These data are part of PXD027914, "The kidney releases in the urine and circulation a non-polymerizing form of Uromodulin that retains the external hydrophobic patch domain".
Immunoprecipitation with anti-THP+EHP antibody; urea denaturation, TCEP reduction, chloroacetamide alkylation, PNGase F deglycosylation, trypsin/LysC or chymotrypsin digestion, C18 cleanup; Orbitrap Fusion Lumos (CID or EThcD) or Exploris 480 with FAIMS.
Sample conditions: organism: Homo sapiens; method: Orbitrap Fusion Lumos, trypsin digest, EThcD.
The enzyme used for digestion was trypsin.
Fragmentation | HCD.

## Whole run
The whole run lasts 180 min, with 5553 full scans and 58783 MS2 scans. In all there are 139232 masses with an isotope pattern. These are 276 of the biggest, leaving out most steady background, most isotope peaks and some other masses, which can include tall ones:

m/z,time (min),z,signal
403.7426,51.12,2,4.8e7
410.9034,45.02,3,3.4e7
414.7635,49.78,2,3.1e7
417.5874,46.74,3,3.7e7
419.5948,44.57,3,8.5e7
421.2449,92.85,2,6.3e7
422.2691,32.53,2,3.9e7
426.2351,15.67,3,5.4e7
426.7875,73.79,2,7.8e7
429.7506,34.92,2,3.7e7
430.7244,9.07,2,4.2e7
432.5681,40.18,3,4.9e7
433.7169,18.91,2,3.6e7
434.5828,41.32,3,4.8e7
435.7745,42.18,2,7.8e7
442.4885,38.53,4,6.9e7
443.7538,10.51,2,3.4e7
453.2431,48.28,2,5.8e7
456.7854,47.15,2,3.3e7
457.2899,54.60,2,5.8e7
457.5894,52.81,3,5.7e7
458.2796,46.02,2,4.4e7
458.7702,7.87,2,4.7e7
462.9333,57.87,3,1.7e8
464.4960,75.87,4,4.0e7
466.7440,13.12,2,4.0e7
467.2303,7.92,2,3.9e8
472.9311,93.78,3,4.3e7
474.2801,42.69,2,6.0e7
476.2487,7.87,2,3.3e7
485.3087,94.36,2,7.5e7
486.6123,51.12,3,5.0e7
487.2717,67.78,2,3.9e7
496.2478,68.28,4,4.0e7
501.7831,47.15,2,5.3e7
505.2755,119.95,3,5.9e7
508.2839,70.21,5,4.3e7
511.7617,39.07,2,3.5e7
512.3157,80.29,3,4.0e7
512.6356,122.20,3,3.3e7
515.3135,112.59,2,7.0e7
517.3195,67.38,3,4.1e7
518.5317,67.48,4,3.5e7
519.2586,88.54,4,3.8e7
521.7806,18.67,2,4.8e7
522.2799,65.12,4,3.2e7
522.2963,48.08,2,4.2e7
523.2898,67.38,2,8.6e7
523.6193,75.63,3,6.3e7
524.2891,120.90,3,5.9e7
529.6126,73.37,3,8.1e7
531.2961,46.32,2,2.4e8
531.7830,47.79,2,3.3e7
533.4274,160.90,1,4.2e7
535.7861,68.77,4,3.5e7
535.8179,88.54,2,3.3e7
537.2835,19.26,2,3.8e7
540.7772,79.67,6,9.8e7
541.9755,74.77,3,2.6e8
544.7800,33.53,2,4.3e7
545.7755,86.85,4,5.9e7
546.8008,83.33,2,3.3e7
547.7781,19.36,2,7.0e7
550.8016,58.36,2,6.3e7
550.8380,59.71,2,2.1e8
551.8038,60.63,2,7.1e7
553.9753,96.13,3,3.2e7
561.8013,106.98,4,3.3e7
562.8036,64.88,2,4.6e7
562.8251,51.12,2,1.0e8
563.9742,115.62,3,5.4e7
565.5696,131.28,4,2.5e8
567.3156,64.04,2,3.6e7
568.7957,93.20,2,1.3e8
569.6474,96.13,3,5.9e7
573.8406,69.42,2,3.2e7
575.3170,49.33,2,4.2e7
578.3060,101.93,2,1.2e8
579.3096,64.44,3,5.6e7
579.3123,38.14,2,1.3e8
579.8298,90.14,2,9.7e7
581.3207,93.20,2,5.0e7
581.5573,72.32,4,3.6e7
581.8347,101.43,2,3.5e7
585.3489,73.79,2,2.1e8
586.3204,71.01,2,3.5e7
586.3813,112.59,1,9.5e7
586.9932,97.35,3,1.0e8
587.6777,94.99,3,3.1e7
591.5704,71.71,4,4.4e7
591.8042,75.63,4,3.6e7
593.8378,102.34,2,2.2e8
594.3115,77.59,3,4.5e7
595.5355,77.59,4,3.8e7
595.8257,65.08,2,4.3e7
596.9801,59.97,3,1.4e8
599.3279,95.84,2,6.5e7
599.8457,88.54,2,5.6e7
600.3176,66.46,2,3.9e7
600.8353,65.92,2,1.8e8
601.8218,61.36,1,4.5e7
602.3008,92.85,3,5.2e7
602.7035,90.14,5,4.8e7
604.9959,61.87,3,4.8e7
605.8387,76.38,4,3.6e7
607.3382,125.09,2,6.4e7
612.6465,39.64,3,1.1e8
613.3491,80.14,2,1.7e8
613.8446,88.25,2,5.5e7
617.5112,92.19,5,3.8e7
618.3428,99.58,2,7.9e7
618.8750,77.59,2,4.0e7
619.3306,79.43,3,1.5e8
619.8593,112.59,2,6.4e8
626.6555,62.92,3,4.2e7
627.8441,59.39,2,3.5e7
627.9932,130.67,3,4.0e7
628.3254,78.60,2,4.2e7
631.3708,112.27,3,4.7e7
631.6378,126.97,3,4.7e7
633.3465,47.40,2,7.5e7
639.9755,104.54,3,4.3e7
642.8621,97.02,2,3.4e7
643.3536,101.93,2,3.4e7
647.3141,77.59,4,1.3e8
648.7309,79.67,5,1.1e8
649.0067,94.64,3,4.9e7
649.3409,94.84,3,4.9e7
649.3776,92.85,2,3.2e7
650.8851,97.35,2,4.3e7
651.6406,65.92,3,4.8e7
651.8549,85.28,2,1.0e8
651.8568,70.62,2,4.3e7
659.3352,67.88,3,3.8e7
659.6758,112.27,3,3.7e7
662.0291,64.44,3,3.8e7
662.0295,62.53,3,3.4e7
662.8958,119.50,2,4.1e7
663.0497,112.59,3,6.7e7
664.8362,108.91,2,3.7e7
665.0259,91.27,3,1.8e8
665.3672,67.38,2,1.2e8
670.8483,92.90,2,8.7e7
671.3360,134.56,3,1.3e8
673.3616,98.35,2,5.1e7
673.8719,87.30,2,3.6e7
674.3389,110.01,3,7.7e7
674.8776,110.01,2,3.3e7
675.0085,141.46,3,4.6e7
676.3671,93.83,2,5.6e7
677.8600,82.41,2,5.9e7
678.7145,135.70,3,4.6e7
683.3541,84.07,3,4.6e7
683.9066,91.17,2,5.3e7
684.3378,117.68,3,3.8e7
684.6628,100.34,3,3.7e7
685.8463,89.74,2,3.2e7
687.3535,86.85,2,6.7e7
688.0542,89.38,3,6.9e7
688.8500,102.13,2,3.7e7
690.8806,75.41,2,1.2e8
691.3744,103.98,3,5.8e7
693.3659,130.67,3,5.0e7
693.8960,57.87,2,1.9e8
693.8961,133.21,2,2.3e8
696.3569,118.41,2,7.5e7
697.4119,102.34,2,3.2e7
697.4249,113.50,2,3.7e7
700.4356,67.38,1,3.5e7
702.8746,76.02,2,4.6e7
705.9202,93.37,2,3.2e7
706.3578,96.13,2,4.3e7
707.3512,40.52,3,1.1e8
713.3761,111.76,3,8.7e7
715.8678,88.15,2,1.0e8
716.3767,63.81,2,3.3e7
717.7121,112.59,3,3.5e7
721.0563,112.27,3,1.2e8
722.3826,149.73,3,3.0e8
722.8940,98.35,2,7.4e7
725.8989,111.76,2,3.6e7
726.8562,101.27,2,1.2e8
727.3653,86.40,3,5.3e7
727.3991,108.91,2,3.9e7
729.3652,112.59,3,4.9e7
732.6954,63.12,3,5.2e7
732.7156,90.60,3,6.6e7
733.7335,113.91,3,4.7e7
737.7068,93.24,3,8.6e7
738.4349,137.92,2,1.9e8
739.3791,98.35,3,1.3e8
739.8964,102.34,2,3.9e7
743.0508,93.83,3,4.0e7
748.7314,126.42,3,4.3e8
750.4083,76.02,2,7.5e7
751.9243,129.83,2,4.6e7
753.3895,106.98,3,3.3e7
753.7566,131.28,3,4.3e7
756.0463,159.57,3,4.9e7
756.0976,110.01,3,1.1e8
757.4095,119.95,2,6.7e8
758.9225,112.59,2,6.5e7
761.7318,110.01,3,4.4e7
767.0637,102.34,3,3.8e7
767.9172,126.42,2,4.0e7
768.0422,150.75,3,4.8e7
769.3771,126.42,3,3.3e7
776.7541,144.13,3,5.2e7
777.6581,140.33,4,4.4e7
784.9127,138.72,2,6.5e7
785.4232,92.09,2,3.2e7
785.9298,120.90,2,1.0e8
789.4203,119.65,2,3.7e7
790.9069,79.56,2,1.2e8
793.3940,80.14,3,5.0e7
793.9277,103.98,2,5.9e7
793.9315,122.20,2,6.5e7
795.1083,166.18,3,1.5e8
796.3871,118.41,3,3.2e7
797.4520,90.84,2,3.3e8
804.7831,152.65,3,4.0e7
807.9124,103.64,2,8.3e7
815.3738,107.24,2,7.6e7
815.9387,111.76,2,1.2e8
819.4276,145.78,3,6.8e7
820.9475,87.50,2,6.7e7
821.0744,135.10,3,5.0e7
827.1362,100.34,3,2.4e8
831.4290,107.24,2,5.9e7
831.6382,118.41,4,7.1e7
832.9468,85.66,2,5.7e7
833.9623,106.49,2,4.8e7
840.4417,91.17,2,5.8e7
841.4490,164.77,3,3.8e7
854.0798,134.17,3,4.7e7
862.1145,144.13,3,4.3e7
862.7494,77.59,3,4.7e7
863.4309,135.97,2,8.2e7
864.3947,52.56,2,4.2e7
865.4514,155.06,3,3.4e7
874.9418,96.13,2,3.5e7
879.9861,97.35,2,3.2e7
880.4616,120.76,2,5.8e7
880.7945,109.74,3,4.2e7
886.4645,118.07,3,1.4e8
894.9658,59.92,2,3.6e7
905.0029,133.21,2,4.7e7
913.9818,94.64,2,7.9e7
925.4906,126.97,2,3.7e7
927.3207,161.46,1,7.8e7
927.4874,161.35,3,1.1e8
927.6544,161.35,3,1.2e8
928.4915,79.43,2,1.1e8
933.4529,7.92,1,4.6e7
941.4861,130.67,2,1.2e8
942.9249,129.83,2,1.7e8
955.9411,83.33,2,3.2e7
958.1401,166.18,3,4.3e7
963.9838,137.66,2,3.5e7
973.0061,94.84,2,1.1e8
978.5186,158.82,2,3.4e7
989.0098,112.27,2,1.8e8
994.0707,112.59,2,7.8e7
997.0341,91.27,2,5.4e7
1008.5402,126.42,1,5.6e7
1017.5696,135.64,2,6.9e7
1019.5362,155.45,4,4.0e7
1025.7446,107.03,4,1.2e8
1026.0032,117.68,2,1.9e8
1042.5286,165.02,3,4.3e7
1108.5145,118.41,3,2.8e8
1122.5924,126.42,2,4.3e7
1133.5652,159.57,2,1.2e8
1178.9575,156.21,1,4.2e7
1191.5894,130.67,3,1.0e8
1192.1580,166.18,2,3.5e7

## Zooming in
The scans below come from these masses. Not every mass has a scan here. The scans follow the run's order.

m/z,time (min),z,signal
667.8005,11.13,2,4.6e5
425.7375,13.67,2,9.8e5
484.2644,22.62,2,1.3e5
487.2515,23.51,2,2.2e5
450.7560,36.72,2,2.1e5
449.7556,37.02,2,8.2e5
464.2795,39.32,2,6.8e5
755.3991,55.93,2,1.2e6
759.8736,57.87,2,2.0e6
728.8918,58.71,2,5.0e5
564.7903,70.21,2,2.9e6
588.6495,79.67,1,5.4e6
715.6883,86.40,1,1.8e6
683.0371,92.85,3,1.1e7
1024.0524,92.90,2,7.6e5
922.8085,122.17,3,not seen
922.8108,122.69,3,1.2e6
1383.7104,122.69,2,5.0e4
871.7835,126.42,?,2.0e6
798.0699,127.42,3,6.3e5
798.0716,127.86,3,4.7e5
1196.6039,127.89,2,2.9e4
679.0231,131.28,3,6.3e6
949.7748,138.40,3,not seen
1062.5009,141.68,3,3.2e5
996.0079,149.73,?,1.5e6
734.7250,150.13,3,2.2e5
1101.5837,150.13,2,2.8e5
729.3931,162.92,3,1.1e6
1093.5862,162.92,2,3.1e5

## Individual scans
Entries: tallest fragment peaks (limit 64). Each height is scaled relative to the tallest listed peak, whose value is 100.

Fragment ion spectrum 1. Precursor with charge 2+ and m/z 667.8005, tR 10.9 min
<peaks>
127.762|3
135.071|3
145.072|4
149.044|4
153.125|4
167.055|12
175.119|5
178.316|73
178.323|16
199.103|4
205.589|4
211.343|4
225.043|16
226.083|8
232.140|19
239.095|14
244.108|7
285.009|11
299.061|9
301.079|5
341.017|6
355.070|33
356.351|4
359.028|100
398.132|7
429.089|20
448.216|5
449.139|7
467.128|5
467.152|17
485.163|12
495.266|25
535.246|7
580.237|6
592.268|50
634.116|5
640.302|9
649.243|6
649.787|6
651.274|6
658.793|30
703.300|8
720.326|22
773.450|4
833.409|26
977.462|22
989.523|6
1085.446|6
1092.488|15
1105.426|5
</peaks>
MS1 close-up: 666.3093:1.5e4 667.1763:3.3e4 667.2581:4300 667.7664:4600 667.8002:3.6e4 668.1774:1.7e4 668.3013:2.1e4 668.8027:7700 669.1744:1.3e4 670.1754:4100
Top hit: QNDGSLQGSTDGR (prob. 99%)
Peak annotations: {"175.119": "y1", "232.140": "y2", "448.216": "y4", "535.246": "y5", "592.268": "y6", "720.326": "y7", "833.409": "y8", "977.462": "y10", "1092.488": "y11", "703.300": "y7-NH3", "226.083": "b2-NH3", "398.132": "b4-NH3", "485.163": "b5-NH3", "1085.446": "b11-H2O", "658.793": "precursor-H2O 2+"}

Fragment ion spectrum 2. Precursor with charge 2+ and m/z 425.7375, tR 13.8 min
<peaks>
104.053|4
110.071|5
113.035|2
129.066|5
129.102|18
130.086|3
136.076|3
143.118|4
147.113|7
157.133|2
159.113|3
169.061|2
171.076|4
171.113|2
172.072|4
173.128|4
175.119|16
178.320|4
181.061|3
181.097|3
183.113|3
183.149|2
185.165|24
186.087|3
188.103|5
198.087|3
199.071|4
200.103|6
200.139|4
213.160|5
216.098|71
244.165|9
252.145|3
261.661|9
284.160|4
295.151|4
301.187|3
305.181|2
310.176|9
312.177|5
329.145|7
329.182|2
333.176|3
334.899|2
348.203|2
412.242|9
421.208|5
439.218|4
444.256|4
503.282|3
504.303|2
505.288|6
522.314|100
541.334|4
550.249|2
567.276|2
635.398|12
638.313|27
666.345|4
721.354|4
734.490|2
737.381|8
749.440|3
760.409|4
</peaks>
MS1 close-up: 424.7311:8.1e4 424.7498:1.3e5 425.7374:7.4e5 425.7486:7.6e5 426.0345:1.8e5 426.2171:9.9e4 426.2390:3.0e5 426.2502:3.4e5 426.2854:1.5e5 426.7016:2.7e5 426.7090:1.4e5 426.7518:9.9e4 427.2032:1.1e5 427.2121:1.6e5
Top hit: LVAQEYK (prob. 98%)
Peak annotations: {"147.113": "y1", "310.176": "y2", "439.218": "y3", "567.276": "y4", "638.313": "y5", "737.381": "y6", "213.160": "b2", "129.102": "y1-H2O", "130.086": "y1-NH3", "421.208": "y3-H2O", "550.249": "y4-NH3", "185.165": "a2", "136.076": "Imm-Y"}

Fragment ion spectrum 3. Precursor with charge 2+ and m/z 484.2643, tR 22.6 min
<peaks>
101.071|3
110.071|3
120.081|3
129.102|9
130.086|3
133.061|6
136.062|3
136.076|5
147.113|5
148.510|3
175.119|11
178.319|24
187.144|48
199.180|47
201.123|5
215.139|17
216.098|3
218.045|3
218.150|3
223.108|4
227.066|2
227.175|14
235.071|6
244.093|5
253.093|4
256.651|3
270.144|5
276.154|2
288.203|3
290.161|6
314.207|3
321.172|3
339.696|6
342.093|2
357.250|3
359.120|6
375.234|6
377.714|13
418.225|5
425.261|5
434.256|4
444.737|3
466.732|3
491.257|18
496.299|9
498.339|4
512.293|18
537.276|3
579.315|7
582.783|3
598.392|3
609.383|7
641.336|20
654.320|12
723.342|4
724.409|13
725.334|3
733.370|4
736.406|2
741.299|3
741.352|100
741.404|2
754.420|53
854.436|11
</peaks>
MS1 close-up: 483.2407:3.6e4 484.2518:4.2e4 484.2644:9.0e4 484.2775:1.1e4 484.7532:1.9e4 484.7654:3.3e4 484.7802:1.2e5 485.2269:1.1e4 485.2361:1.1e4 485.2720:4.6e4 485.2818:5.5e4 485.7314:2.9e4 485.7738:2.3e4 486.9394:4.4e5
Top hit: IISYGTASR (prob. 85%); another sequence or form (prob. 15%)
Peak annotations: {"175.119": "y1", "491.257": "y5", "654.320": "y6", "741.352": "y7", "854.436": "y8", "227.175": "b2", "314.207": "b3", "723.342": "y7-H2O", "199.180": "a2", "136.076": "Imm-Y"}
Another precursor seems to contribute: DQDLAHLR, charge 2, m/z 484.25; its peaks: b2 244.093, y2 288.203, b3 359.120, y3 425.261, y4 496.299, y5 609.383, y6 724.409

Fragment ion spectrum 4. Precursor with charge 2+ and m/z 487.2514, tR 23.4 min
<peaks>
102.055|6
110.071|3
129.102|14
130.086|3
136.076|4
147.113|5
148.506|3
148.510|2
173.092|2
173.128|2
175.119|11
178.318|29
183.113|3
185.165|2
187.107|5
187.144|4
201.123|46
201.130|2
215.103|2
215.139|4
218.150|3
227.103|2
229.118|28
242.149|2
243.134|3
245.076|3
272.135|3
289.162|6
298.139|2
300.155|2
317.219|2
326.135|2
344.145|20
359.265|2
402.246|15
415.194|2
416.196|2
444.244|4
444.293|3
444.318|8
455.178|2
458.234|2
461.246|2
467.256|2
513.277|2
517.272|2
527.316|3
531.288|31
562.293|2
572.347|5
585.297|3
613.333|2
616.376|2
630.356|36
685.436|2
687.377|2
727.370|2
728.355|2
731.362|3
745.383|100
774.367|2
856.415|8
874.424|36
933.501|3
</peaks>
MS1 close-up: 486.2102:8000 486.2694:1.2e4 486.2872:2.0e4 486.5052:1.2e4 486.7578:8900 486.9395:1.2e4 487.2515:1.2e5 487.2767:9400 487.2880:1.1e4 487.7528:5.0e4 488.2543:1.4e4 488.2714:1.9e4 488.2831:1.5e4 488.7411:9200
Top hit: VEDVELNR (prob. 50%); VEDVEINR (prob. 50%)
Mass alone cannot separate the I and L versions.
Peak annotations, taking the likeliest candidate: {"175.119": "y1", "289.162": "y2", "402.246": "y3", "531.288": "y4", "630.356": "y5", "745.383": "y6", "874.424": "y7", "229.118": "b2", "344.145": "b3", "272.135": "y2-NH3", "513.277": "y4-H2O", "613.333": "y5-NH3", "727.370": "y6-H2O", "728.355": "y6-NH3", "856.415": "y7-H2O", "326.135": "b3-H2O", "201.123": "a2", "187.107": "int(DV-CO)", "215.103": "int(DV)", "215.139": "int(EL-CO)", "243.134": "int(EL)", "245.076": "int(ED)", "102.055": "Imm-E"}

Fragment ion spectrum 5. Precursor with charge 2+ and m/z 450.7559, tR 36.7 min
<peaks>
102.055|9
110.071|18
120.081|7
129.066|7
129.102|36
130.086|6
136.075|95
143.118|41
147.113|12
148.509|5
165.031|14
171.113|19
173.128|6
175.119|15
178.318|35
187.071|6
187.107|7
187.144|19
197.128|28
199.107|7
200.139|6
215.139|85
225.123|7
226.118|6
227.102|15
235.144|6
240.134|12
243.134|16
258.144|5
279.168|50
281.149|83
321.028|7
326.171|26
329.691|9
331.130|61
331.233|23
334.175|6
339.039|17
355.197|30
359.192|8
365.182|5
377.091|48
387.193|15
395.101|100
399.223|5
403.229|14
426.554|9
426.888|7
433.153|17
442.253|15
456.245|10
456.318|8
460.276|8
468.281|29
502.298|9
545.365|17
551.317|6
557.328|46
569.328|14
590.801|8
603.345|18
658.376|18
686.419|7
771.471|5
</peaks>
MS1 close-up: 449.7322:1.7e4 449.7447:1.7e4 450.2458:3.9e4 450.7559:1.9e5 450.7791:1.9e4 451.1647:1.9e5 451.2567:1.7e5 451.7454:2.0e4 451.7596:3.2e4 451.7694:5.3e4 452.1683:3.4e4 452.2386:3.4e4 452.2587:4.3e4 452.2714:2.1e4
Top hit: TIEPLEAK (prob. 60%); another sequence or form (prob. 40%)
Peak annotations: {"147.113": "y1", "460.276": "y4", "557.328": "y5", "279.168": "y5 2+", "215.139": "b2", "129.102": "y1-H2O", "130.086": "y1-NH3", "200.139": "y2-H2O", "197.128": "b2-H2O", "326.171": "b3-H2O", "187.144": "a2", "102.055": "Imm-E"}

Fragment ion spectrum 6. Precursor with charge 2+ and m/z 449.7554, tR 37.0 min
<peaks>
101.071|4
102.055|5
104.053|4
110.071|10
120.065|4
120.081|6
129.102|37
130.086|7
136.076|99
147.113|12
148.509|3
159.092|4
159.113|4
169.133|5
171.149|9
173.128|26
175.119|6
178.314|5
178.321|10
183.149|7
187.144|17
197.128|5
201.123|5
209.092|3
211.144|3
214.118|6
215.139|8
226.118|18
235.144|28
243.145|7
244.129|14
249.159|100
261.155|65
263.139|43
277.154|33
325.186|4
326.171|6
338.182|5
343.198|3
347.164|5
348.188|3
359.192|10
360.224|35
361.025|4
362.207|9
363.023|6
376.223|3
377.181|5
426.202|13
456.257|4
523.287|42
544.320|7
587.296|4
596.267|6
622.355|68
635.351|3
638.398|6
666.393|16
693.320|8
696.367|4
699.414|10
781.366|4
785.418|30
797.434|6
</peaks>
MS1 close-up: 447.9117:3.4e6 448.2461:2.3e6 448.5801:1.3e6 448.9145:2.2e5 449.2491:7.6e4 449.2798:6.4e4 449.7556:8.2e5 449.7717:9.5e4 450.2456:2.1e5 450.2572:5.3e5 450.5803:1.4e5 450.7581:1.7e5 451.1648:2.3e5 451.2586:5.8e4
Top hit: LYTFINK (prob. 25%); IYTFINK (prob. 25%); another sequence or form (prob. 50%)
Mass alone cannot separate the I and L versions.
Peak annotations, taking the likeliest candidate: {"147.113": "y1", "261.155": "y2", "622.355": "y5", "785.418": "y6", "277.154": "b2", "129.102": "y1-H2O", "130.086": "y1-NH3", "243.145": "y2-H2O", "244.129": "y2-NH3", "249.159": "a2", "362.207": "int(TFI)", "120.081": "Imm-F", "136.076": "Imm-Y"}

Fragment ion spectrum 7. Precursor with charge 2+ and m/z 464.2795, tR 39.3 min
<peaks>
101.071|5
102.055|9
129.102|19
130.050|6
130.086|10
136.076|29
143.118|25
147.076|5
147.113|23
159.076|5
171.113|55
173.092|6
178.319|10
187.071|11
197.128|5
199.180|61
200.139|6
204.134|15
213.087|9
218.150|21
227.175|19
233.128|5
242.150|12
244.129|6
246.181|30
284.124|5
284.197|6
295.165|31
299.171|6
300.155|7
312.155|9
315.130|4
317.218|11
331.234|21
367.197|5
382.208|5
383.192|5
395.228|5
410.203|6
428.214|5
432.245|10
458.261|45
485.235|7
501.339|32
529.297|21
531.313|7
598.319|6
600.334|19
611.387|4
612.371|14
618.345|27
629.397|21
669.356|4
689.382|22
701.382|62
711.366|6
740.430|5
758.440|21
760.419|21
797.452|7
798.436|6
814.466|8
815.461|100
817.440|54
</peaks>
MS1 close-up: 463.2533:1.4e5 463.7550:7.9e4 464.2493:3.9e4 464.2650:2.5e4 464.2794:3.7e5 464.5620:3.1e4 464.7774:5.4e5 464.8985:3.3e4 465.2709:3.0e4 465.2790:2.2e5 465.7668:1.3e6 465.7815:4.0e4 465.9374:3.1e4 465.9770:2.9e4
Top hit: LLTAAPDVK (prob. 99%)
Peak annotations: {"147.113": "y1", "246.181": "y2", "458.261": "y4", "529.297": "y5", "600.334": "y6", "701.382": "y7", "814.466": "y8", "227.175": "b2", "129.102": "y1-H2O", "130.086": "y1-NH3", "199.180": "a2", "244.129": "int(TAA)", "284.124": "int(APD)", "312.155": "int(PDV)", "383.192": "int(APDV)"}
Another precursor seems to contribute: LGEQGLLAK, charge 2, m/z 464.78; its peaks: b2 171.113, y2 218.150, b3 300.155, y3 331.234, b4 428.214, b5 485.235, y5 501.339, b6 598.319, y6 629.397, y7 758.440, y8 815.461

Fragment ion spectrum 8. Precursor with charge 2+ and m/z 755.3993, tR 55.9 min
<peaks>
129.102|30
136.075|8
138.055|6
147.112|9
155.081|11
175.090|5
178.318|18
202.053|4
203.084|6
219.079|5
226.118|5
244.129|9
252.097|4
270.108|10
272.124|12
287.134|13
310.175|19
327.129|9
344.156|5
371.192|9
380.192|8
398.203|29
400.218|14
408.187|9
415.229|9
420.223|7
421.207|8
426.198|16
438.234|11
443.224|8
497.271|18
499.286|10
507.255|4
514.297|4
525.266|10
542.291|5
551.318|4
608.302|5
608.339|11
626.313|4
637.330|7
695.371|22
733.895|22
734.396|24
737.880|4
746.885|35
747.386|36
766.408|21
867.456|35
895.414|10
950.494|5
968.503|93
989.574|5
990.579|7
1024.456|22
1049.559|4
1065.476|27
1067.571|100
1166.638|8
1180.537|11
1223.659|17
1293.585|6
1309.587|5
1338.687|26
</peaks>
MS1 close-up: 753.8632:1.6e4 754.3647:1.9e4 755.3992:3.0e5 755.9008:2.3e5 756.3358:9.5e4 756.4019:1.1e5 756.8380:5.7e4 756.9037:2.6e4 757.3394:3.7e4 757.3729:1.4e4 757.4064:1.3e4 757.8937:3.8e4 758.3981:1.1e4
Top hit: no reliable match

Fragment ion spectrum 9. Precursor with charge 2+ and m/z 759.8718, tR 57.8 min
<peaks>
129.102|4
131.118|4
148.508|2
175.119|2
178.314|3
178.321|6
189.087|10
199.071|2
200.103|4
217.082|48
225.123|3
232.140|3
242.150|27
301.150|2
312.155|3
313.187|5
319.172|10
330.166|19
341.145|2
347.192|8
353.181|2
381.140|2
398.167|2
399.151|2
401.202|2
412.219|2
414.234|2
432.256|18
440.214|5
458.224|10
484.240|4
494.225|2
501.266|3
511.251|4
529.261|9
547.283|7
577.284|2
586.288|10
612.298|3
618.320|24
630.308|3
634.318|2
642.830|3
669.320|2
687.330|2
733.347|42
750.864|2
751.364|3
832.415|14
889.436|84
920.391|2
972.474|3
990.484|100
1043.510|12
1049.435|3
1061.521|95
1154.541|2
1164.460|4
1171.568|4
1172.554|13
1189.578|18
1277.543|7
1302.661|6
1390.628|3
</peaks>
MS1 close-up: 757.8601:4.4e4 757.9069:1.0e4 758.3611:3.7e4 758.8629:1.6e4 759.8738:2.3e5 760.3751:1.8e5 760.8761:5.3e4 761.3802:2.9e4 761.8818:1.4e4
Top hit: SELQATGVDADISGR (prob. 99%)
Peak annotations: {"175.119": "y1", "232.140": "y2", "319.172": "y3", "432.256": "y4", "547.283": "y5", "618.320": "y6", "733.347": "y7", "832.415": "y8", "889.436": "y9", "990.484": "y10", "1061.521": "y11", "1189.578": "y12", "1302.661": "y13", "217.082": "b2", "330.166": "b3", "458.224": "b4", "529.261": "b5", "630.308": "b6", "687.330": "b7", "1043.510": "y11-H2O", "1171.568": "y12-H2O", "1172.554": "y12-NH3", "586.288": "y12-H2O 2+", "642.830": "y13-H2O 2+", "199.071": "b2-H2O", "312.155": "b3-H2O", "440.214": "b4-H2O", "511.251": "b5-H2O", "612.298": "b6-H2O", "669.320": "b7-H2O", "189.087": "a2", "501.266": "a5", "750.864": "precursor-H2O 2+", "751.364": "precursor-NH3 2+", "200.103": "int(QA)", "242.150": "int(LQ)", "301.150": "int(QAT)", "313.187": "int(LQA)", "414.234": "int(LQAT)"}

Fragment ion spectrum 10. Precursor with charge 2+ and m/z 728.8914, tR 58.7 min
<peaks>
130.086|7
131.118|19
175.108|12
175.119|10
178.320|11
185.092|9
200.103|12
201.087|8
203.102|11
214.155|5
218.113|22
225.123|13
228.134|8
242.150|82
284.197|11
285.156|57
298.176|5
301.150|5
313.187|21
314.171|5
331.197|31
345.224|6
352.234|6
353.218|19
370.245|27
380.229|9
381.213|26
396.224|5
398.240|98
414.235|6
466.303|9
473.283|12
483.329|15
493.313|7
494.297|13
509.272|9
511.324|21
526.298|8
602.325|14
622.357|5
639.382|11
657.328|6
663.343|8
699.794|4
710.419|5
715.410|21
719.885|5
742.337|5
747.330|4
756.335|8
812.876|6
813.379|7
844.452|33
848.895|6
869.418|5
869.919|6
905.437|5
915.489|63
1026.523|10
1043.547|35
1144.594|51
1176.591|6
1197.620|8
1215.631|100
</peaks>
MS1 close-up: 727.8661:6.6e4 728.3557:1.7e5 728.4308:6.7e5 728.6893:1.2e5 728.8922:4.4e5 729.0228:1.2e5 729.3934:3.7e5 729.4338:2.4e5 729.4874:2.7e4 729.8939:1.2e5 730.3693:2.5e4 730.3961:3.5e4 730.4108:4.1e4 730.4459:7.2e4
Top hit: LQATQAELEQAVR (prob. 99%)
Peak annotations: {"175.119": "y1", "345.224": "y3", "473.283": "y4", "602.325": "y5", "715.410": "y6", "844.452": "y7", "915.489": "y8", "1043.547": "y9", "1144.594": "y10", "1215.631": "y11", "242.150": "b2", "313.187": "b3", "414.235": "b4", "1026.523": "y9-NH3", "1197.620": "y11-H2O", "663.343": "y12-H2O 2+", "225.123": "b2-NH3", "396.224": "b4-H2O", "214.155": "a2", "719.885": "precursor-H2O 2+", "200.103": "int(QA)", "201.087": "int(AE)", "301.150": "int(QAT)", "314.171": "int(AEL)"}

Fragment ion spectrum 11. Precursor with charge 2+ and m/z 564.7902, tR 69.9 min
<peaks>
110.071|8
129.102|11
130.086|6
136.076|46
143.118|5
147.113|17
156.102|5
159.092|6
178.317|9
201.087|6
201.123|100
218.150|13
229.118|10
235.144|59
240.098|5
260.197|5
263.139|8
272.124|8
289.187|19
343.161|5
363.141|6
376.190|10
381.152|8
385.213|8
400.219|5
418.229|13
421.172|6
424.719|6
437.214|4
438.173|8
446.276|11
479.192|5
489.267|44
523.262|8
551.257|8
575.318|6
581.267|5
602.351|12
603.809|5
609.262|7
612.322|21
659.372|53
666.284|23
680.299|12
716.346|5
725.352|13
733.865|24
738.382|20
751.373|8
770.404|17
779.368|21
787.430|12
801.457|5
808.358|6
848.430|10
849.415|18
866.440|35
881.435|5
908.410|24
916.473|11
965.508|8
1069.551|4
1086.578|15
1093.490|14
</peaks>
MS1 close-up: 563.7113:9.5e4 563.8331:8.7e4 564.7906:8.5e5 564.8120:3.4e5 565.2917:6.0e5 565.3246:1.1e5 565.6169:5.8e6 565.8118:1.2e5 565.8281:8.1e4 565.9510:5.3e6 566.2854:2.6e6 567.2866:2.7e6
Top hit: YVQYEWLK (prob. 99%)
Peak annotations: {"147.113": "y1", "260.197": "y2", "446.276": "y3", "575.318": "y4", "738.382": "y5", "866.440": "y6", "965.508": "y7", "263.139": "b2", "129.102": "y1-H2O", "130.086": "y1-NH3", "848.430": "y6-H2O", "849.415": "y6-NH3", "424.719": "y6-H2O 2+", "235.144": "a2", "421.172": "int(QYE)", "479.192": "int(YEW)", "136.076": "Imm-Y", "159.092": "Imm-W"}
Another precursor seems to contribute: DINEHGIEQGLAEAAK, charge 3, m/z 565.62; its peaks: y2 218.150, b2 229.118, y3 289.187, b3 343.161, y4 418.229, y5 489.267, y6 602.351, b5 609.262, y7 659.372, b6 666.284, b7 779.368, y8 787.430, b8 908.410, y9 916.473, y11 1086.578, b10 1093.490

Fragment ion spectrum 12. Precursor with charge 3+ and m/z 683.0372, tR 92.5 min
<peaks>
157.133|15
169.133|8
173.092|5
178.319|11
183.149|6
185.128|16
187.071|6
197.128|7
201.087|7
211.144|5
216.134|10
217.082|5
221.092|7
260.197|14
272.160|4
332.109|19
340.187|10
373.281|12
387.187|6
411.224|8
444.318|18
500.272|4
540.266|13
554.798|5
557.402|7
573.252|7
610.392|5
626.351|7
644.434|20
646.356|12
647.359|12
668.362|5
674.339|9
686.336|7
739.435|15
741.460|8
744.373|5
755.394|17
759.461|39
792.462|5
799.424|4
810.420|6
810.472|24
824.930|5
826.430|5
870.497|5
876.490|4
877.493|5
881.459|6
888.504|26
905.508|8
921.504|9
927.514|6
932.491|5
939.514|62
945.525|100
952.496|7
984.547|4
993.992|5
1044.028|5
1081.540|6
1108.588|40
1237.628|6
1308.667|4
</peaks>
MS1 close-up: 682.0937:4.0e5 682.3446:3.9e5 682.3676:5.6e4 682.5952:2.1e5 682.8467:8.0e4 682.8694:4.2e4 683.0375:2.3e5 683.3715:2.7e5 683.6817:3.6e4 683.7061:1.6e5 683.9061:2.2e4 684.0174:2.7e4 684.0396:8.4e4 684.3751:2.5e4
Top hit: LASKPIEAEYGEDSLALLK (prob. 99%)
Peak annotations: {"260.197": "y2", "373.281": "y3", "444.318": "y4", "557.402": "y5", "644.434": "y6", "759.461": "y7", "888.504": "y8", "945.525": "y9", "1108.588": "y10", "554.798": "y10 2+", "1237.628": "y11", "1308.667": "y12", "185.128": "b2", "272.160": "b3", "610.392": "b6", "739.435": "b7", "810.472": "b8", "939.514": "b9", "870.497": "y8-H2O", "927.514": "y9-H2O", "792.462": "b8-H2O", "921.504": "b9-H2O", "157.133": "a2", "173.092": "int(EA-CO)", "183.149": "int(PI-CO)", "187.071": "int(GE)", "201.087": "int(EA)", "211.144": "int(PI)", "216.134": "int(SK)", "221.092": "int(YG)", "332.109": "int(EDS)", "340.187": "int(PIE)", "387.187": "int(DSLA)", "411.224": "int(PIEA)", "540.266": "int(PIEAE)"}

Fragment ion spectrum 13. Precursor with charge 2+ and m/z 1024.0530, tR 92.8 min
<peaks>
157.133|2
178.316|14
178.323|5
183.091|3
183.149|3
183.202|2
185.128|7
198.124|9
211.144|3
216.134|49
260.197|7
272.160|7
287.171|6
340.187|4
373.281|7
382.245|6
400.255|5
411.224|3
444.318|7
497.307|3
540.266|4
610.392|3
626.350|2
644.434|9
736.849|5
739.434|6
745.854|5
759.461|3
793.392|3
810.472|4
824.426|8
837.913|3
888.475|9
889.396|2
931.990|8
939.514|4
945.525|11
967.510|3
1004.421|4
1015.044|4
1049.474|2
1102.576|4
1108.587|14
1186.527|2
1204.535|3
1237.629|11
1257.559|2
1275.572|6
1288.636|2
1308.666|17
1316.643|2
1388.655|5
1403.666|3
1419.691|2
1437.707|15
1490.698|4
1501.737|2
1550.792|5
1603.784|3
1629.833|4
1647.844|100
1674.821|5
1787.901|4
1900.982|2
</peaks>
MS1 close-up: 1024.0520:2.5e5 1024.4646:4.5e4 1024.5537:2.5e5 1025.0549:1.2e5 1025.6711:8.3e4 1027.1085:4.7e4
Same neutral mass as scan 12, at another charge and at about the same time. The peaks in common include scan 12's y3, y4, y6, y7, y9, y10, y11 and y12.
Top hit: LASKPIEAEYGEDSLALLK (prob. 99%)
Peak annotations: {"260.197": "y2", "373.281": "y3", "444.318": "y4", "644.434": "y6", "759.461": "y7", "945.525": "y9", "1108.587": "y10", "1237.629": "y11", "1308.666": "y12", "1437.707": "y13", "1550.792": "y14", "1647.844": "y15", "824.426": "y15 2+", "888.475": "y16 2+", "931.990": "y17 2+", "967.510": "y18 2+", "185.128": "b2", "272.160": "b3", "400.255": "b4", "497.307": "b5", "610.392": "b6", "739.434": "b7", "810.472": "b8", "939.514": "b9", "1102.576": "b10", "1288.636": "b12", "1403.666": "b13", "1490.698": "b14", "745.854": "b14 2+", "1603.784": "b15", "1674.821": "b16", "837.913": "b16 2+", "1787.901": "b17", "1900.982": "b18", "1419.691": "y13-H2O", "1629.833": "y15-H2O", "382.245": "b4-H2O", "736.849": "b14-H2O 2+", "793.392": "b15-H2O 2+", "157.133": "a2", "1015.044": "precursor-H2O 2+", "183.149": "int(PI-CO)", "198.124": "int(SK-H2O)", "211.144": "int(PI)", "216.134": "int(SK)", "287.171": "int(ASK)", "340.187": "int(PIE)", "411.224": "int(PIEA)", "540.266": "int(PIEAE)"}

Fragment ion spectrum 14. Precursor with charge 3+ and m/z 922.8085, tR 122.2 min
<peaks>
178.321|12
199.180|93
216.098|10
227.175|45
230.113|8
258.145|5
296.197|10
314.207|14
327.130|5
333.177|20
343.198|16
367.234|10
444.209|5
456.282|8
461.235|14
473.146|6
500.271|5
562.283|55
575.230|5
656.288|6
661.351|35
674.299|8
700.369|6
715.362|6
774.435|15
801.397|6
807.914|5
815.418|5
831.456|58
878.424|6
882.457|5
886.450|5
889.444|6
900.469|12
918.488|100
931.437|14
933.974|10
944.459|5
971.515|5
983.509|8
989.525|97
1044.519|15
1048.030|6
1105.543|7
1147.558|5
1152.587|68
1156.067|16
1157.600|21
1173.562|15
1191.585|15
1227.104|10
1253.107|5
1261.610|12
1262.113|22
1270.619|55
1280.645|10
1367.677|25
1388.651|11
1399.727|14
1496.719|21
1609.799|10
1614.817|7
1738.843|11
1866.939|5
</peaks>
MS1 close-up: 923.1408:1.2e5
Top hit: IISAATDEVKEIESQYASGLVTQGEK (prob. 99%)
Peak annotations: {"333.177": "y3", "461.235": "y4", "562.283": "y5", "661.351": "y6", "774.435": "y7", "831.456": "y8", "918.488": "y9", "989.525": "y10", "1152.587": "y11", "1280.645": "y12", "1367.677": "y13", "1496.719": "y14", "1609.799": "y15", "1738.843": "y16", "1866.939": "y17", "933.974": "y17 2+", "983.509": "y18 2+", "1048.030": "y19 2+", "1105.543": "y20 2+", "1156.067": "y21 2+", "1191.585": "y22 2+", "1227.104": "y23 2+", "1270.619": "y24 2+", "227.175": "b2", "314.207": "b3", "456.282": "b5", "801.397": "b8", "900.469": "b9", "1157.600": "b11", "1399.727": "b13", "700.369": "b13 2+", "1614.817": "b15", "807.914": "b15 2+", "889.444": "b16 2+", "258.145": "y2-H2O", "444.209": "y4-NH3", "971.515": "y10-H2O", "1147.558": "y21-NH3 2+", "1261.610": "y24-H2O 2+", "1262.113": "y24-NH3 2+", "296.197": "b3-H2O", "367.234": "b4-H2O", "882.457": "b9-H2O", "1044.519": "b20-H2O 2+", "199.180": "a2", "216.098": "int(SQ)", "230.113": "int(TQ)", "343.198": "int(ISAA)", "500.271": "int(KEIE)"}

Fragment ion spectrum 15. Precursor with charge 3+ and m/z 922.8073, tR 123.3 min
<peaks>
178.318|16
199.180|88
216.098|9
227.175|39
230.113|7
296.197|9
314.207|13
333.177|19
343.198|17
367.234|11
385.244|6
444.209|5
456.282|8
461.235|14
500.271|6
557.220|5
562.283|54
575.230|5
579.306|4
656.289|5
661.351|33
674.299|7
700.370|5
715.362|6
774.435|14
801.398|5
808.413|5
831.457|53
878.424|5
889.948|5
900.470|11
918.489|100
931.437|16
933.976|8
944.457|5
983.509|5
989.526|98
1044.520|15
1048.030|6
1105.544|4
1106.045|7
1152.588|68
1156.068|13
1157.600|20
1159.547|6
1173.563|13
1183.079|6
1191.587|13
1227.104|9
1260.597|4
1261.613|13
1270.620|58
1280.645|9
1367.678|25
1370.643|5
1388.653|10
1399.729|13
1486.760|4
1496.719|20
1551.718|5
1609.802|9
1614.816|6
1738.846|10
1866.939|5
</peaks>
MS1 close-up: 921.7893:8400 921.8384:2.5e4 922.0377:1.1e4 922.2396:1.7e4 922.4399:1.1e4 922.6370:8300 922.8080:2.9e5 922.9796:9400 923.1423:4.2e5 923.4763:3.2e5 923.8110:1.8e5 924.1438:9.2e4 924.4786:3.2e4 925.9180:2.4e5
The same precursor as scan 14. The peaks in common include scan 14's y17 2+, y18 2+, y19 2+, y20 2+, y21 2+, y22 2+, y23 2+ and y24 2+.
Top hit: IISAATDEVKEIESQYASGLVTQGEK (prob. 99%)
Peak annotations: {"333.177": "y3", "461.235": "y4", "562.283": "y5", "661.351": "y6", "774.435": "y7", "831.457": "y8", "918.489": "y9", "989.526": "y10", "1152.588": "y11", "1280.645": "y12", "1367.678": "y13", "1496.719": "y14", "1609.802": "y15", "1738.846": "y16", "1866.939": "y17", "933.976": "y17 2+", "983.509": "y18 2+", "1048.030": "y19 2+", "1105.544": "y20 2+", "1156.068": "y21 2+", "1191.587": "y22 2+", "1227.104": "y23 2+", "1270.620": "y24 2+", "227.175": "b2", "314.207": "b3", "385.244": "b4", "456.282": "b5", "801.398": "b8", "900.470": "b9", "1157.600": "b11", "579.306": "b11 2+", "1399.729": "b13", "700.370": "b13 2+", "1486.760": "b14", "1614.816": "b15", "444.209": "y4-NH3", "1183.079": "y22-NH3 2+", "1261.613": "y24-H2O 2+", "296.197": "b3-H2O", "367.234": "b4-H2O", "1044.520": "b20-H2O 2+", "199.180": "a2", "216.098": "int(SQ)", "230.113": "int(TQ)", "343.198": "int(ISAA)", "500.271": "int(KEIE)", "1106.045": "y20 2+ 13C"}

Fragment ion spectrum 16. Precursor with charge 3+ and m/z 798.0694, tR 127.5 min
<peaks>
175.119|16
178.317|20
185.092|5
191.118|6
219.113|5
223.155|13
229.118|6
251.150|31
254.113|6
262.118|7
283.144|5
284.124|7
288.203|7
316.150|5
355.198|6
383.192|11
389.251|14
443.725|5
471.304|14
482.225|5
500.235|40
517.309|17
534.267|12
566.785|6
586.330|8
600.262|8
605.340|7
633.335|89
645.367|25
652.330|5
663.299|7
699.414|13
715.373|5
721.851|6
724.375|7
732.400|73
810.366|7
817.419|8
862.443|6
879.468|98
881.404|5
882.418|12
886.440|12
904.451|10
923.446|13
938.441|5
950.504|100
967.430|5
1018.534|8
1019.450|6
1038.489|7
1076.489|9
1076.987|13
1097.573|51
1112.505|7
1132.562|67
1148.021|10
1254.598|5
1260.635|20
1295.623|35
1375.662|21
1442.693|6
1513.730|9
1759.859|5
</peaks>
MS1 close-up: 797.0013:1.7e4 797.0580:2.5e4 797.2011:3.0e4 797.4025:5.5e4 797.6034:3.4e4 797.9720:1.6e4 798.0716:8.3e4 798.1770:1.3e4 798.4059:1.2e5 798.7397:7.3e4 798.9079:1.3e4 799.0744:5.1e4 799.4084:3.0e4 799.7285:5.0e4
Top hit: HLPADVPSSLDYFAFSQQTLR (prob. 99%)
Peak annotations: {"175.119": "y1", "288.203": "y2", "389.251": "y3", "517.309": "y4", "645.367": "y5", "732.400": "y6", "879.468": "y7", "950.504": "y8", "1097.573": "y9", "1260.635": "y10", "1375.662": "y11", "1759.859": "y15", "251.150": "b2", "534.267": "b5", "633.335": "b6", "817.419": "b8", "904.451": "b9", "1132.562": "b11", "566.785": "b11 2+", "1295.623": "b12", "1442.693": "b13", "721.851": "b13 2+", "1513.730": "b14", "938.441": "b17 2+", "715.373": "y6-NH3", "862.443": "y7-NH3", "886.440": "b9-H2O", "443.725": "b9-H2O 2+", "223.155": "a2", "605.340": "a6", "185.092": "int(PS)", "191.118": "int(FA-CO)", "219.113": "int(FA)", "229.118": "int(LD)", "284.124": "int(PAD)", "316.150": "int(SLD)", "383.192": "int(PADV)", "500.235": "int(PSSLD)", "663.299": "int(PSSLDY)"}

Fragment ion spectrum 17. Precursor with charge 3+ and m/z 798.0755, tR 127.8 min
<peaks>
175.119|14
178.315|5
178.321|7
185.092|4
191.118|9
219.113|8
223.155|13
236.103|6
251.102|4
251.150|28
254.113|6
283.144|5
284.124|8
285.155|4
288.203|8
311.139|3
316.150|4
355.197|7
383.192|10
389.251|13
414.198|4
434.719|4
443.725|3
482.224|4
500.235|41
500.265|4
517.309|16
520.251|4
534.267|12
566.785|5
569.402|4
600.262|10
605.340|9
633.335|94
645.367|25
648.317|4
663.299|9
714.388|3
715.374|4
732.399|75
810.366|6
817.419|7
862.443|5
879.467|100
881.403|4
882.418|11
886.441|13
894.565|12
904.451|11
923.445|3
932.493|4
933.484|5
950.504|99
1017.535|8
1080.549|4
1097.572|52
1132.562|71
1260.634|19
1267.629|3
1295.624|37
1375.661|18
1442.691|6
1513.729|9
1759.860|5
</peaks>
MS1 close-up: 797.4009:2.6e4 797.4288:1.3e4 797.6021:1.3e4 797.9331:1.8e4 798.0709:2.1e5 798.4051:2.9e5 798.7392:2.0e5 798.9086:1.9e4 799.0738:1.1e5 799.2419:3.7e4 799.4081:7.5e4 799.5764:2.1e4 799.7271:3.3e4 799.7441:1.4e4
The same precursor as scan 16 and at about the same time. The peaks in common include that scan's y5, y6, y7, y8, y9, y10, y11 and y15.
Top hit: HLPADVPSSLDYFAFSQQTLR (prob. 90%)
Peak annotations: {"175.119": "y1", "288.203": "y2", "389.251": "y3", "517.309": "y4", "645.367": "y5", "732.399": "y6", "879.467": "y7", "950.504": "y8", "1097.572": "y9", "1260.634": "y10", "1375.661": "y11", "1759.860": "y15", "251.150": "b2", "534.267": "b5", "633.335": "b6", "817.419": "b8", "904.451": "b9", "1017.535": "b10", "1132.562": "b11", "566.785": "b11 2+", "1295.624": "b12", "648.317": "b12 2+", "1442.691": "b13", "1513.729": "b14", "714.388": "y6-H2O", "715.374": "y6-NH3", "862.443": "y7-NH3", "932.493": "y8-H2O", "933.484": "y8-NH3", "1080.549": "y9-NH3", "886.441": "b9-H2O", "443.725": "b9-H2O 2+", "500.265": "b10-H2O 2+", "223.155": "a2", "605.340": "a6", "1267.629": "a12", "185.092": "int(PS)", "191.118": "int(FA-CO)", "219.113": "int(FA)", "283.144": "int(YF-CO)", "284.124": "int(PAD)", "311.139": "int(YF)", "316.150": "int(SLD)", "383.192": "int(PADV)", "500.235": "int(PSSLD)", "663.299": "int(PSSLDY)"}

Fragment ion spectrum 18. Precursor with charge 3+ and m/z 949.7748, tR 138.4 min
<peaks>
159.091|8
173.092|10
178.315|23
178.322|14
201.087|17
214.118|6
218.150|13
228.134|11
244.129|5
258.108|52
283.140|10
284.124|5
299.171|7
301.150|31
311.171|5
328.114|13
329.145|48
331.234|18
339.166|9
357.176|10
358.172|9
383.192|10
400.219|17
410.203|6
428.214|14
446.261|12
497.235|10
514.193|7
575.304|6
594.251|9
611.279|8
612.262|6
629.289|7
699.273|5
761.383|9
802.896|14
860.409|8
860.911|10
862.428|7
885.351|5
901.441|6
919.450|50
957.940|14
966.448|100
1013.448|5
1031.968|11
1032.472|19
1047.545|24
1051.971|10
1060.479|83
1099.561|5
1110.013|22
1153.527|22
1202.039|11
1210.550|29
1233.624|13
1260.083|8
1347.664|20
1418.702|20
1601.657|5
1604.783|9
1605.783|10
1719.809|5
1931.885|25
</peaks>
Top hit: AEGAVNSVGMPDDWANWKGTWEDLAK (prob. 99%)
Peak annotations: {"218.150": "y2", "331.234": "y3", "446.261": "y4", "575.304": "y5", "761.383": "y6", "862.428": "y7", "919.450": "y8", "1047.545": "y9", "1233.624": "y10", "1347.664": "y11", "1418.702": "y12", "1604.783": "y13", "802.896": "y13 2+", "1719.809": "y14", "860.409": "y14 2+", "1931.885": "y16", "966.448": "y16 2+", "1031.968": "y17 2+", "1060.479": "y18 2+", "1110.013": "y19 2+", "1153.527": "y20 2+", "1210.550": "y21 2+", "1260.083": "y22 2+", "201.087": "b2", "258.108": "b3", "329.145": "b4", "428.214": "b5", "629.289": "b7", "901.441": "y8-H2O", "957.940": "y16-NH3 2+", "1051.971": "y18-NH3 2+", "1202.039": "y21-NH3 2+", "410.203": "b5-H2O", "611.279": "b7-H2O", "612.262": "b7-NH3", "173.092": "a2", "301.150": "a4", "400.219": "a5", "214.118": "int(VN)", "228.134": "int(GAV)", "244.129": "int(SVG)", "328.114": "int(PDD)", "357.176": "int(EGAV)", "358.172": "int(NSVG)", "514.193": "int(PDDW)", "699.273": "int(PDDWAN)", "159.091": "Imm-W", "860.911": "y14 2+ 13C", "1032.472": "y17 2+ 13C", "1605.783": "y13 13C"}

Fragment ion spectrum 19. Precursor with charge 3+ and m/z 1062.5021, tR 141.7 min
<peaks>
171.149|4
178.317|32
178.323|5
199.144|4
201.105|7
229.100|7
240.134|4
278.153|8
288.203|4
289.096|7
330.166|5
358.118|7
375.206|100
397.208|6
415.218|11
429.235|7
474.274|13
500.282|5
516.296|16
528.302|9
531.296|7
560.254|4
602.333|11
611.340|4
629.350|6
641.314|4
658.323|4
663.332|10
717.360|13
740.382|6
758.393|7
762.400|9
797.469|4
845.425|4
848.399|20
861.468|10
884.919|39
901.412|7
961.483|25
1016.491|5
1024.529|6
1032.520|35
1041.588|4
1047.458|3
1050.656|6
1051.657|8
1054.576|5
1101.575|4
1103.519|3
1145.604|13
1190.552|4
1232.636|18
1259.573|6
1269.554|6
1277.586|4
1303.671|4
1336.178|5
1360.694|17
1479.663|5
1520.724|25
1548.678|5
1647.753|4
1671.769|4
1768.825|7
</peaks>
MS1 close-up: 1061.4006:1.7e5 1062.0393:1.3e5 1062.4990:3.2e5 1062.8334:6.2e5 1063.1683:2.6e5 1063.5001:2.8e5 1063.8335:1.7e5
Top hit: VVSEITESNGSSSMASVC(cam)GASLALMDAGVPMK (prob. 99%)
Peak annotations: {"278.153": "y2", "375.206": "y3", "474.274": "y4", "531.296": "y5", "602.333": "y6", "717.360": "y7", "848.399": "y8", "961.483": "y9", "1032.520": "y10", "1145.604": "y11", "1232.636": "y12", "1303.671": "y13", "1360.694": "y14", "1520.724": "y15", "199.144": "b2", "415.218": "b4", "528.302": "b5", "629.350": "b6", "758.393": "b7", "845.425": "b8", "1016.491": "b10", "1103.519": "b11", "1190.552": "b12", "1277.586": "b13", "1479.663": "b15", "397.208": "b4-H2O", "611.340": "b6-H2O", "740.382": "b7-H2O", "1259.573": "b13-H2O", "1548.678": "b16-H2O", "1647.753": "b17-H2O", "171.149": "a2", "201.105": "int(PM-CO)", "229.100": "int(PM)", "289.096": "int(C(cam)GA)", "330.166": "int(SEI)", "429.235": "int(VSEI)"}

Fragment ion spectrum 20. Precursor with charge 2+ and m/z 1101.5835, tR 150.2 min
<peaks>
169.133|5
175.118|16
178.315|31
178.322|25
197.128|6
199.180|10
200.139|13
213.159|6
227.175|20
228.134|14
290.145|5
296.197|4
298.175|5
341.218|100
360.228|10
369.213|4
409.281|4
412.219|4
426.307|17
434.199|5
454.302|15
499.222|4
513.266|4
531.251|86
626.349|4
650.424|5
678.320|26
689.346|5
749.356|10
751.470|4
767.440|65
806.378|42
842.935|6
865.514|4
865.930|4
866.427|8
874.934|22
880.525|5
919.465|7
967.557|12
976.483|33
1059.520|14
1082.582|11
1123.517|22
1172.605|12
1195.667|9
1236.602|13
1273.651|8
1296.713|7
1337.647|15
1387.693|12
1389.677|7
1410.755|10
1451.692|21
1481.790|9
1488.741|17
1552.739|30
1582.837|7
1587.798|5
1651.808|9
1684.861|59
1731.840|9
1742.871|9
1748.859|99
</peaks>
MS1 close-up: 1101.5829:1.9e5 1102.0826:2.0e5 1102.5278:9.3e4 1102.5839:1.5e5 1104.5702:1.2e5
Top hit: LLNLPVTNTLM(ox)GLGAFPGSDR (prob. 99%)
Peak annotations: {"175.118": "y1", "290.145": "y2", "434.199": "y4", "531.251": "y5", "678.320": "y6", "749.356": "y7", "806.378": "y8", "919.465": "y9", "976.483": "y10", "1123.517": "y11", "1236.602": "y12", "1337.647": "y13", "1451.692": "y14", "1552.739": "y15", "1651.808": "y16", "1748.859": "y17", "874.934": "y17 2+", "227.175": "b2", "341.218": "b3", "454.302": "b4", "650.424": "b6", "751.470": "b7", "865.514": "b8", "1059.520": "y11-CH4SO", "1172.605": "y12-CH4SO", "1273.651": "y13-CH4SO", "1387.693": "y14-CH4SO", "1488.741": "y15-CH4SO", "1684.861": "y17-CH4SO", "1731.840": "y17-NH3", "842.935": "y17-CH4SO 2+", "865.930": "y17-H2O 2+", "866.427": "y17-NH3 2+", "199.180": "a2", "426.307": "a4", "169.133": "int(PV-CO)", "197.128": "int(PV)", "200.139": "int(LN-CO)", "228.134": "int(LN)", "298.175": "int(PVT)", "412.219": "int(PVTN)", "513.266": "int(PVTNT)", "626.349": "int(PVTNTL)"}

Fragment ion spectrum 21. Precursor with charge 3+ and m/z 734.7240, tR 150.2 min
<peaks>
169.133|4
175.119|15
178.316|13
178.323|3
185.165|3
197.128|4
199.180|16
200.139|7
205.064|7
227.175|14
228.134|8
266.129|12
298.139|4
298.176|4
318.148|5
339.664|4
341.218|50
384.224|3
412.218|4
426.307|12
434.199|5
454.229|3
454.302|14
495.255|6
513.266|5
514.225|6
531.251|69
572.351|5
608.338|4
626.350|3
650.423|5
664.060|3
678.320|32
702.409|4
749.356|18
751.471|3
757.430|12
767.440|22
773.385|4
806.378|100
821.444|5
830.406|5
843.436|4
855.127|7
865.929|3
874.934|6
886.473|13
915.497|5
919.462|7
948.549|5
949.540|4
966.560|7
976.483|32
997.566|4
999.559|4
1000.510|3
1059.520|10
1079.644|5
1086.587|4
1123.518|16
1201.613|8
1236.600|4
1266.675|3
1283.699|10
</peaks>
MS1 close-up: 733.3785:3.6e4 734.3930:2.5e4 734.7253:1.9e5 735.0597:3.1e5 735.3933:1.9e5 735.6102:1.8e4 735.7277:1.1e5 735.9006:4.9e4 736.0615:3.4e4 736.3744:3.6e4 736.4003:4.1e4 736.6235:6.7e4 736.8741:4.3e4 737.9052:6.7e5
The same neutral mass as scan 20, at another charge and at about the same time. Shared peaks include scan 20's y6, y7, y8, y9, y10, y11, y12 and y17 2+.
Top hit: LLNLPVTNTLM(ox)GLGAFPGSDR (prob. 99%)
Peak annotations: {"175.119": "y1", "434.199": "y4", "531.251": "y5", "266.129": "y5 2+", "678.320": "y6", "339.664": "y6 2+", "749.356": "y7", "806.378": "y8", "919.462": "y9", "976.483": "y10", "1123.518": "y11", "1236.600": "y12", "874.934": "y17 2+", "227.175": "b2", "341.218": "b3", "454.302": "b4", "650.423": "b6", "751.471": "b7", "966.560": "b9", "1079.644": "b10", "1283.699": "b12", "514.225": "y5-NH3", "1059.520": "y11-CH4SO", "865.929": "y17-H2O 2+", "948.549": "b9-H2O", "949.540": "b9-NH3", "1266.675": "b12-NH3", "199.180": "a2", "426.307": "a4", "169.133": "int(PV-CO)", "197.128": "int(PV)", "200.139": "int(LN-CO)", "205.064": "int(M(ox)G)", "228.134": "int(LN)", "298.176": "int(PVT)", "318.148": "int(LM(ox)G)", "412.218": "int(PVTN)", "513.266": "int(PVTNT)", "626.350": "int(PVTNTL)"}

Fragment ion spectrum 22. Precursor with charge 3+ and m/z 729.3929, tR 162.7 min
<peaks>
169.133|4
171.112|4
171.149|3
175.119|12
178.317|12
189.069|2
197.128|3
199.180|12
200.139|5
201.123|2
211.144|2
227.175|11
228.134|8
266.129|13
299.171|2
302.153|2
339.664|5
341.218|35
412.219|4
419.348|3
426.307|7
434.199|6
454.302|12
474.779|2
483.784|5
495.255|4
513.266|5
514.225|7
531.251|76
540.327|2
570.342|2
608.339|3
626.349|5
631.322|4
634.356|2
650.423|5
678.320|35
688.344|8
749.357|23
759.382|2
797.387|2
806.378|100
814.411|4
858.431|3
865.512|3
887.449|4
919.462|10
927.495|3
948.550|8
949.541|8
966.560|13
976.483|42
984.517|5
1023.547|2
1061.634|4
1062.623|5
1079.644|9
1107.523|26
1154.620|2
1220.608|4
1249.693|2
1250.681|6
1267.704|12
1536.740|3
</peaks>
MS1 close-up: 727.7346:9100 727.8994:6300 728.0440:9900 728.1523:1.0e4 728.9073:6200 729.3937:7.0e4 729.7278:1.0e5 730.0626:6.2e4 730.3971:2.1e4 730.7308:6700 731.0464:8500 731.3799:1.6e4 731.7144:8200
Against scan 21, the neutral mass is about 15.99 Da lighter. The peaks in common include scan 21's y5, y5 2+, y6, y6 2+, y7, y8, y9 and y10. Shifted by that mass: that scan's b12 to 1267.704, y11 to 1107.523, y12 to 1220.608.
Top hit: LLNLPVTNTLMGLGAFPGSDR (prob. 99%)
Peak annotations: {"175.119": "y1", "434.199": "y4", "531.251": "y5", "266.129": "y5 2+", "678.320": "y6", "339.664": "y6 2+", "749.357": "y7", "806.378": "y8", "919.462": "y9", "976.483": "y10", "1107.523": "y11", "1220.608": "y12", "1536.740": "y15", "227.175": "b2", "341.218": "b3", "454.302": "b4", "650.423": "b6", "865.512": "b8", "966.560": "b9", "1079.644": "b10", "1267.704": "b12", "514.225": "y5-NH3", "858.431": "y17-NH3 2+", "948.550": "b9-H2O", "949.541": "b9-NH3", "1061.634": "b10-H2O", "1062.623": "b10-NH3", "1249.693": "b12-H2O", "1250.681": "b12-NH3", "199.180": "a2", "426.307": "a4", "169.133": "int(PV-CO)", "171.112": "int(GL)", "189.069": "int(MG)", "197.128": "int(PV)", "200.139": "int(LN-CO)", "201.123": "int(VT)", "211.144": "int(LP)", "228.134": "int(LN)", "299.171": "int(GLGA)", "302.153": "int(LMG)", "412.219": "int(PVTN)", "513.266": "int(PVTNT)", "626.349": "int(PVTNTL)"}

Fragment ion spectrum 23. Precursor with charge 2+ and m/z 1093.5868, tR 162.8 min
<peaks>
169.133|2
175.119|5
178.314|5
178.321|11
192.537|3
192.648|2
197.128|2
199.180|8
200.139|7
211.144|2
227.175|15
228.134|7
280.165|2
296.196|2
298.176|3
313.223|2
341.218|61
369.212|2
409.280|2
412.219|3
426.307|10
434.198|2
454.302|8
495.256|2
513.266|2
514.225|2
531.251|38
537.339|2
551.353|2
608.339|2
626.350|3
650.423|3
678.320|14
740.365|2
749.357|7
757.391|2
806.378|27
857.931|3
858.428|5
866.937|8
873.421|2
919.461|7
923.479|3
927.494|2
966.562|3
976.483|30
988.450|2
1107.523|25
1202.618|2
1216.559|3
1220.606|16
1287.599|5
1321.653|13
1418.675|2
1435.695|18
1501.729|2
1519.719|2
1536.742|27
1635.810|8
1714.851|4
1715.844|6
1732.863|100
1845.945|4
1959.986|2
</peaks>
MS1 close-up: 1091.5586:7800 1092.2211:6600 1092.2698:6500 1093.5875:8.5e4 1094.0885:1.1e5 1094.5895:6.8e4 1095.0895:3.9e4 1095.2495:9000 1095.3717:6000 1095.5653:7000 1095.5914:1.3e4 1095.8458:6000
The same neutral mass as scan 22, at another charge and at about the same time. Recurring here: that scan's y6, y7, y8, y9, y10, y11, y12 and y15.
Top hit: LLNLPVTNTLMGLGAFPGSDR (prob. 99%)
Peak annotations: {"175.119": "y1", "434.198": "y4", "531.251": "y5", "678.320": "y6", "749.357": "y7", "806.378": "y8", "919.461": "y9", "976.483": "y10", "1107.523": "y11", "1220.606": "y12", "1321.653": "y13", "1435.695": "y14", "1536.742": "y15", "1635.810": "y16", "1732.863": "y17", "866.937": "y17 2+", "1845.945": "y18", "923.479": "y18 2+", "1959.986": "y19", "227.175": "b2", "341.218": "b3", "454.302": "b4", "551.353": "b5", "650.423": "b6", "966.562": "b9", "514.225": "y5-NH3", "1418.675": "y14-NH3", "1519.719": "y15-NH3", "1714.851": "y17-H2O", "1715.844": "y17-NH3", "857.931": "y17-H2O 2+", "858.428": "y17-NH3 2+", "199.180": "a2", "313.223": "a3", "426.307": "a4", "169.133": "int(PV-CO)", "197.128": "int(PV)", "200.139": "int(LN-CO)", "211.144": "int(LP)", "228.134": "int(LN)", "280.165": "int(PVT-H2O)", "298.176": "int(PVT)", "412.219": "int(PVTN)", "513.266": "int(PVTNT)", "626.350": "int(PVTNTL)"}
Another precursor seems to contribute: VVPLFETLADLDNAGPVMER, charge 2, m/z 1093.56; its peaks: b3 296.196, b4 409.280, y8 873.421, y9 988.450, y11 1216.559, y12 1287.599, y14 1501.729

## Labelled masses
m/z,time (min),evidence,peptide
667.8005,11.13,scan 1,QNDGSLQGSTDGR
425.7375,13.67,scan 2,LVAQEYK
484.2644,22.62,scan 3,IISYGTASR
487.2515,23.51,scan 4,VEDVELNR (I or L uncertain)
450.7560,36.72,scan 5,TIEPLEAK (uncertain)
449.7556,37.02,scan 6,LYTFINK (only a guess)
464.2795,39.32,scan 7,LLTAAPDVK
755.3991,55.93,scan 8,not assigned
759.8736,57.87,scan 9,SELQATGVDADISGR
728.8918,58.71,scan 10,LQATQAELEQAVR
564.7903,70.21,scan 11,YVQYEWLK
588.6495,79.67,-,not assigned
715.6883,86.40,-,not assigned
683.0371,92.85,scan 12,LASKPIEAEYGEDSLALLK
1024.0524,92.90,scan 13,LASKPIEAEYGEDSLALLK
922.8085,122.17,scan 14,IISAATDEVKEIESQYASGLVTQGEK
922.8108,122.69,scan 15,IISAATDEVKEIESQYASGLVTQGEK
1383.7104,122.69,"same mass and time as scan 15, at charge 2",IISAATDEVKEIESQYASGLVTQGEK
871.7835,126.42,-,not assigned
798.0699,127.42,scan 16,HLPADVPSSLDYFAFSQQTLR
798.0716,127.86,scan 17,HLPADVPSSLDYFAFSQQTLR
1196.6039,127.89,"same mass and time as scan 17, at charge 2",HLPADVPSSLDYFAFSQQTLR
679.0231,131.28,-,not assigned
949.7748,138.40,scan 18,AEGAVNSVGMPDDWANWKGTWEDLAK
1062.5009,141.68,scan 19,VVSEITESNGSSSMASVC(cam)GASLALMDAGVPMK
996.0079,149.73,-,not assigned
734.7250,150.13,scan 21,LLNLPVTNTLM(ox)GLGAFPGSDR
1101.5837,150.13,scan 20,LLNLPVTNTLM(ox)GLGAFPGSDR
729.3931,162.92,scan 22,LLNLPVTNTLMGLGAFPGSDR
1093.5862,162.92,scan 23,LLNLPVTNTLMGLGAFPGSDR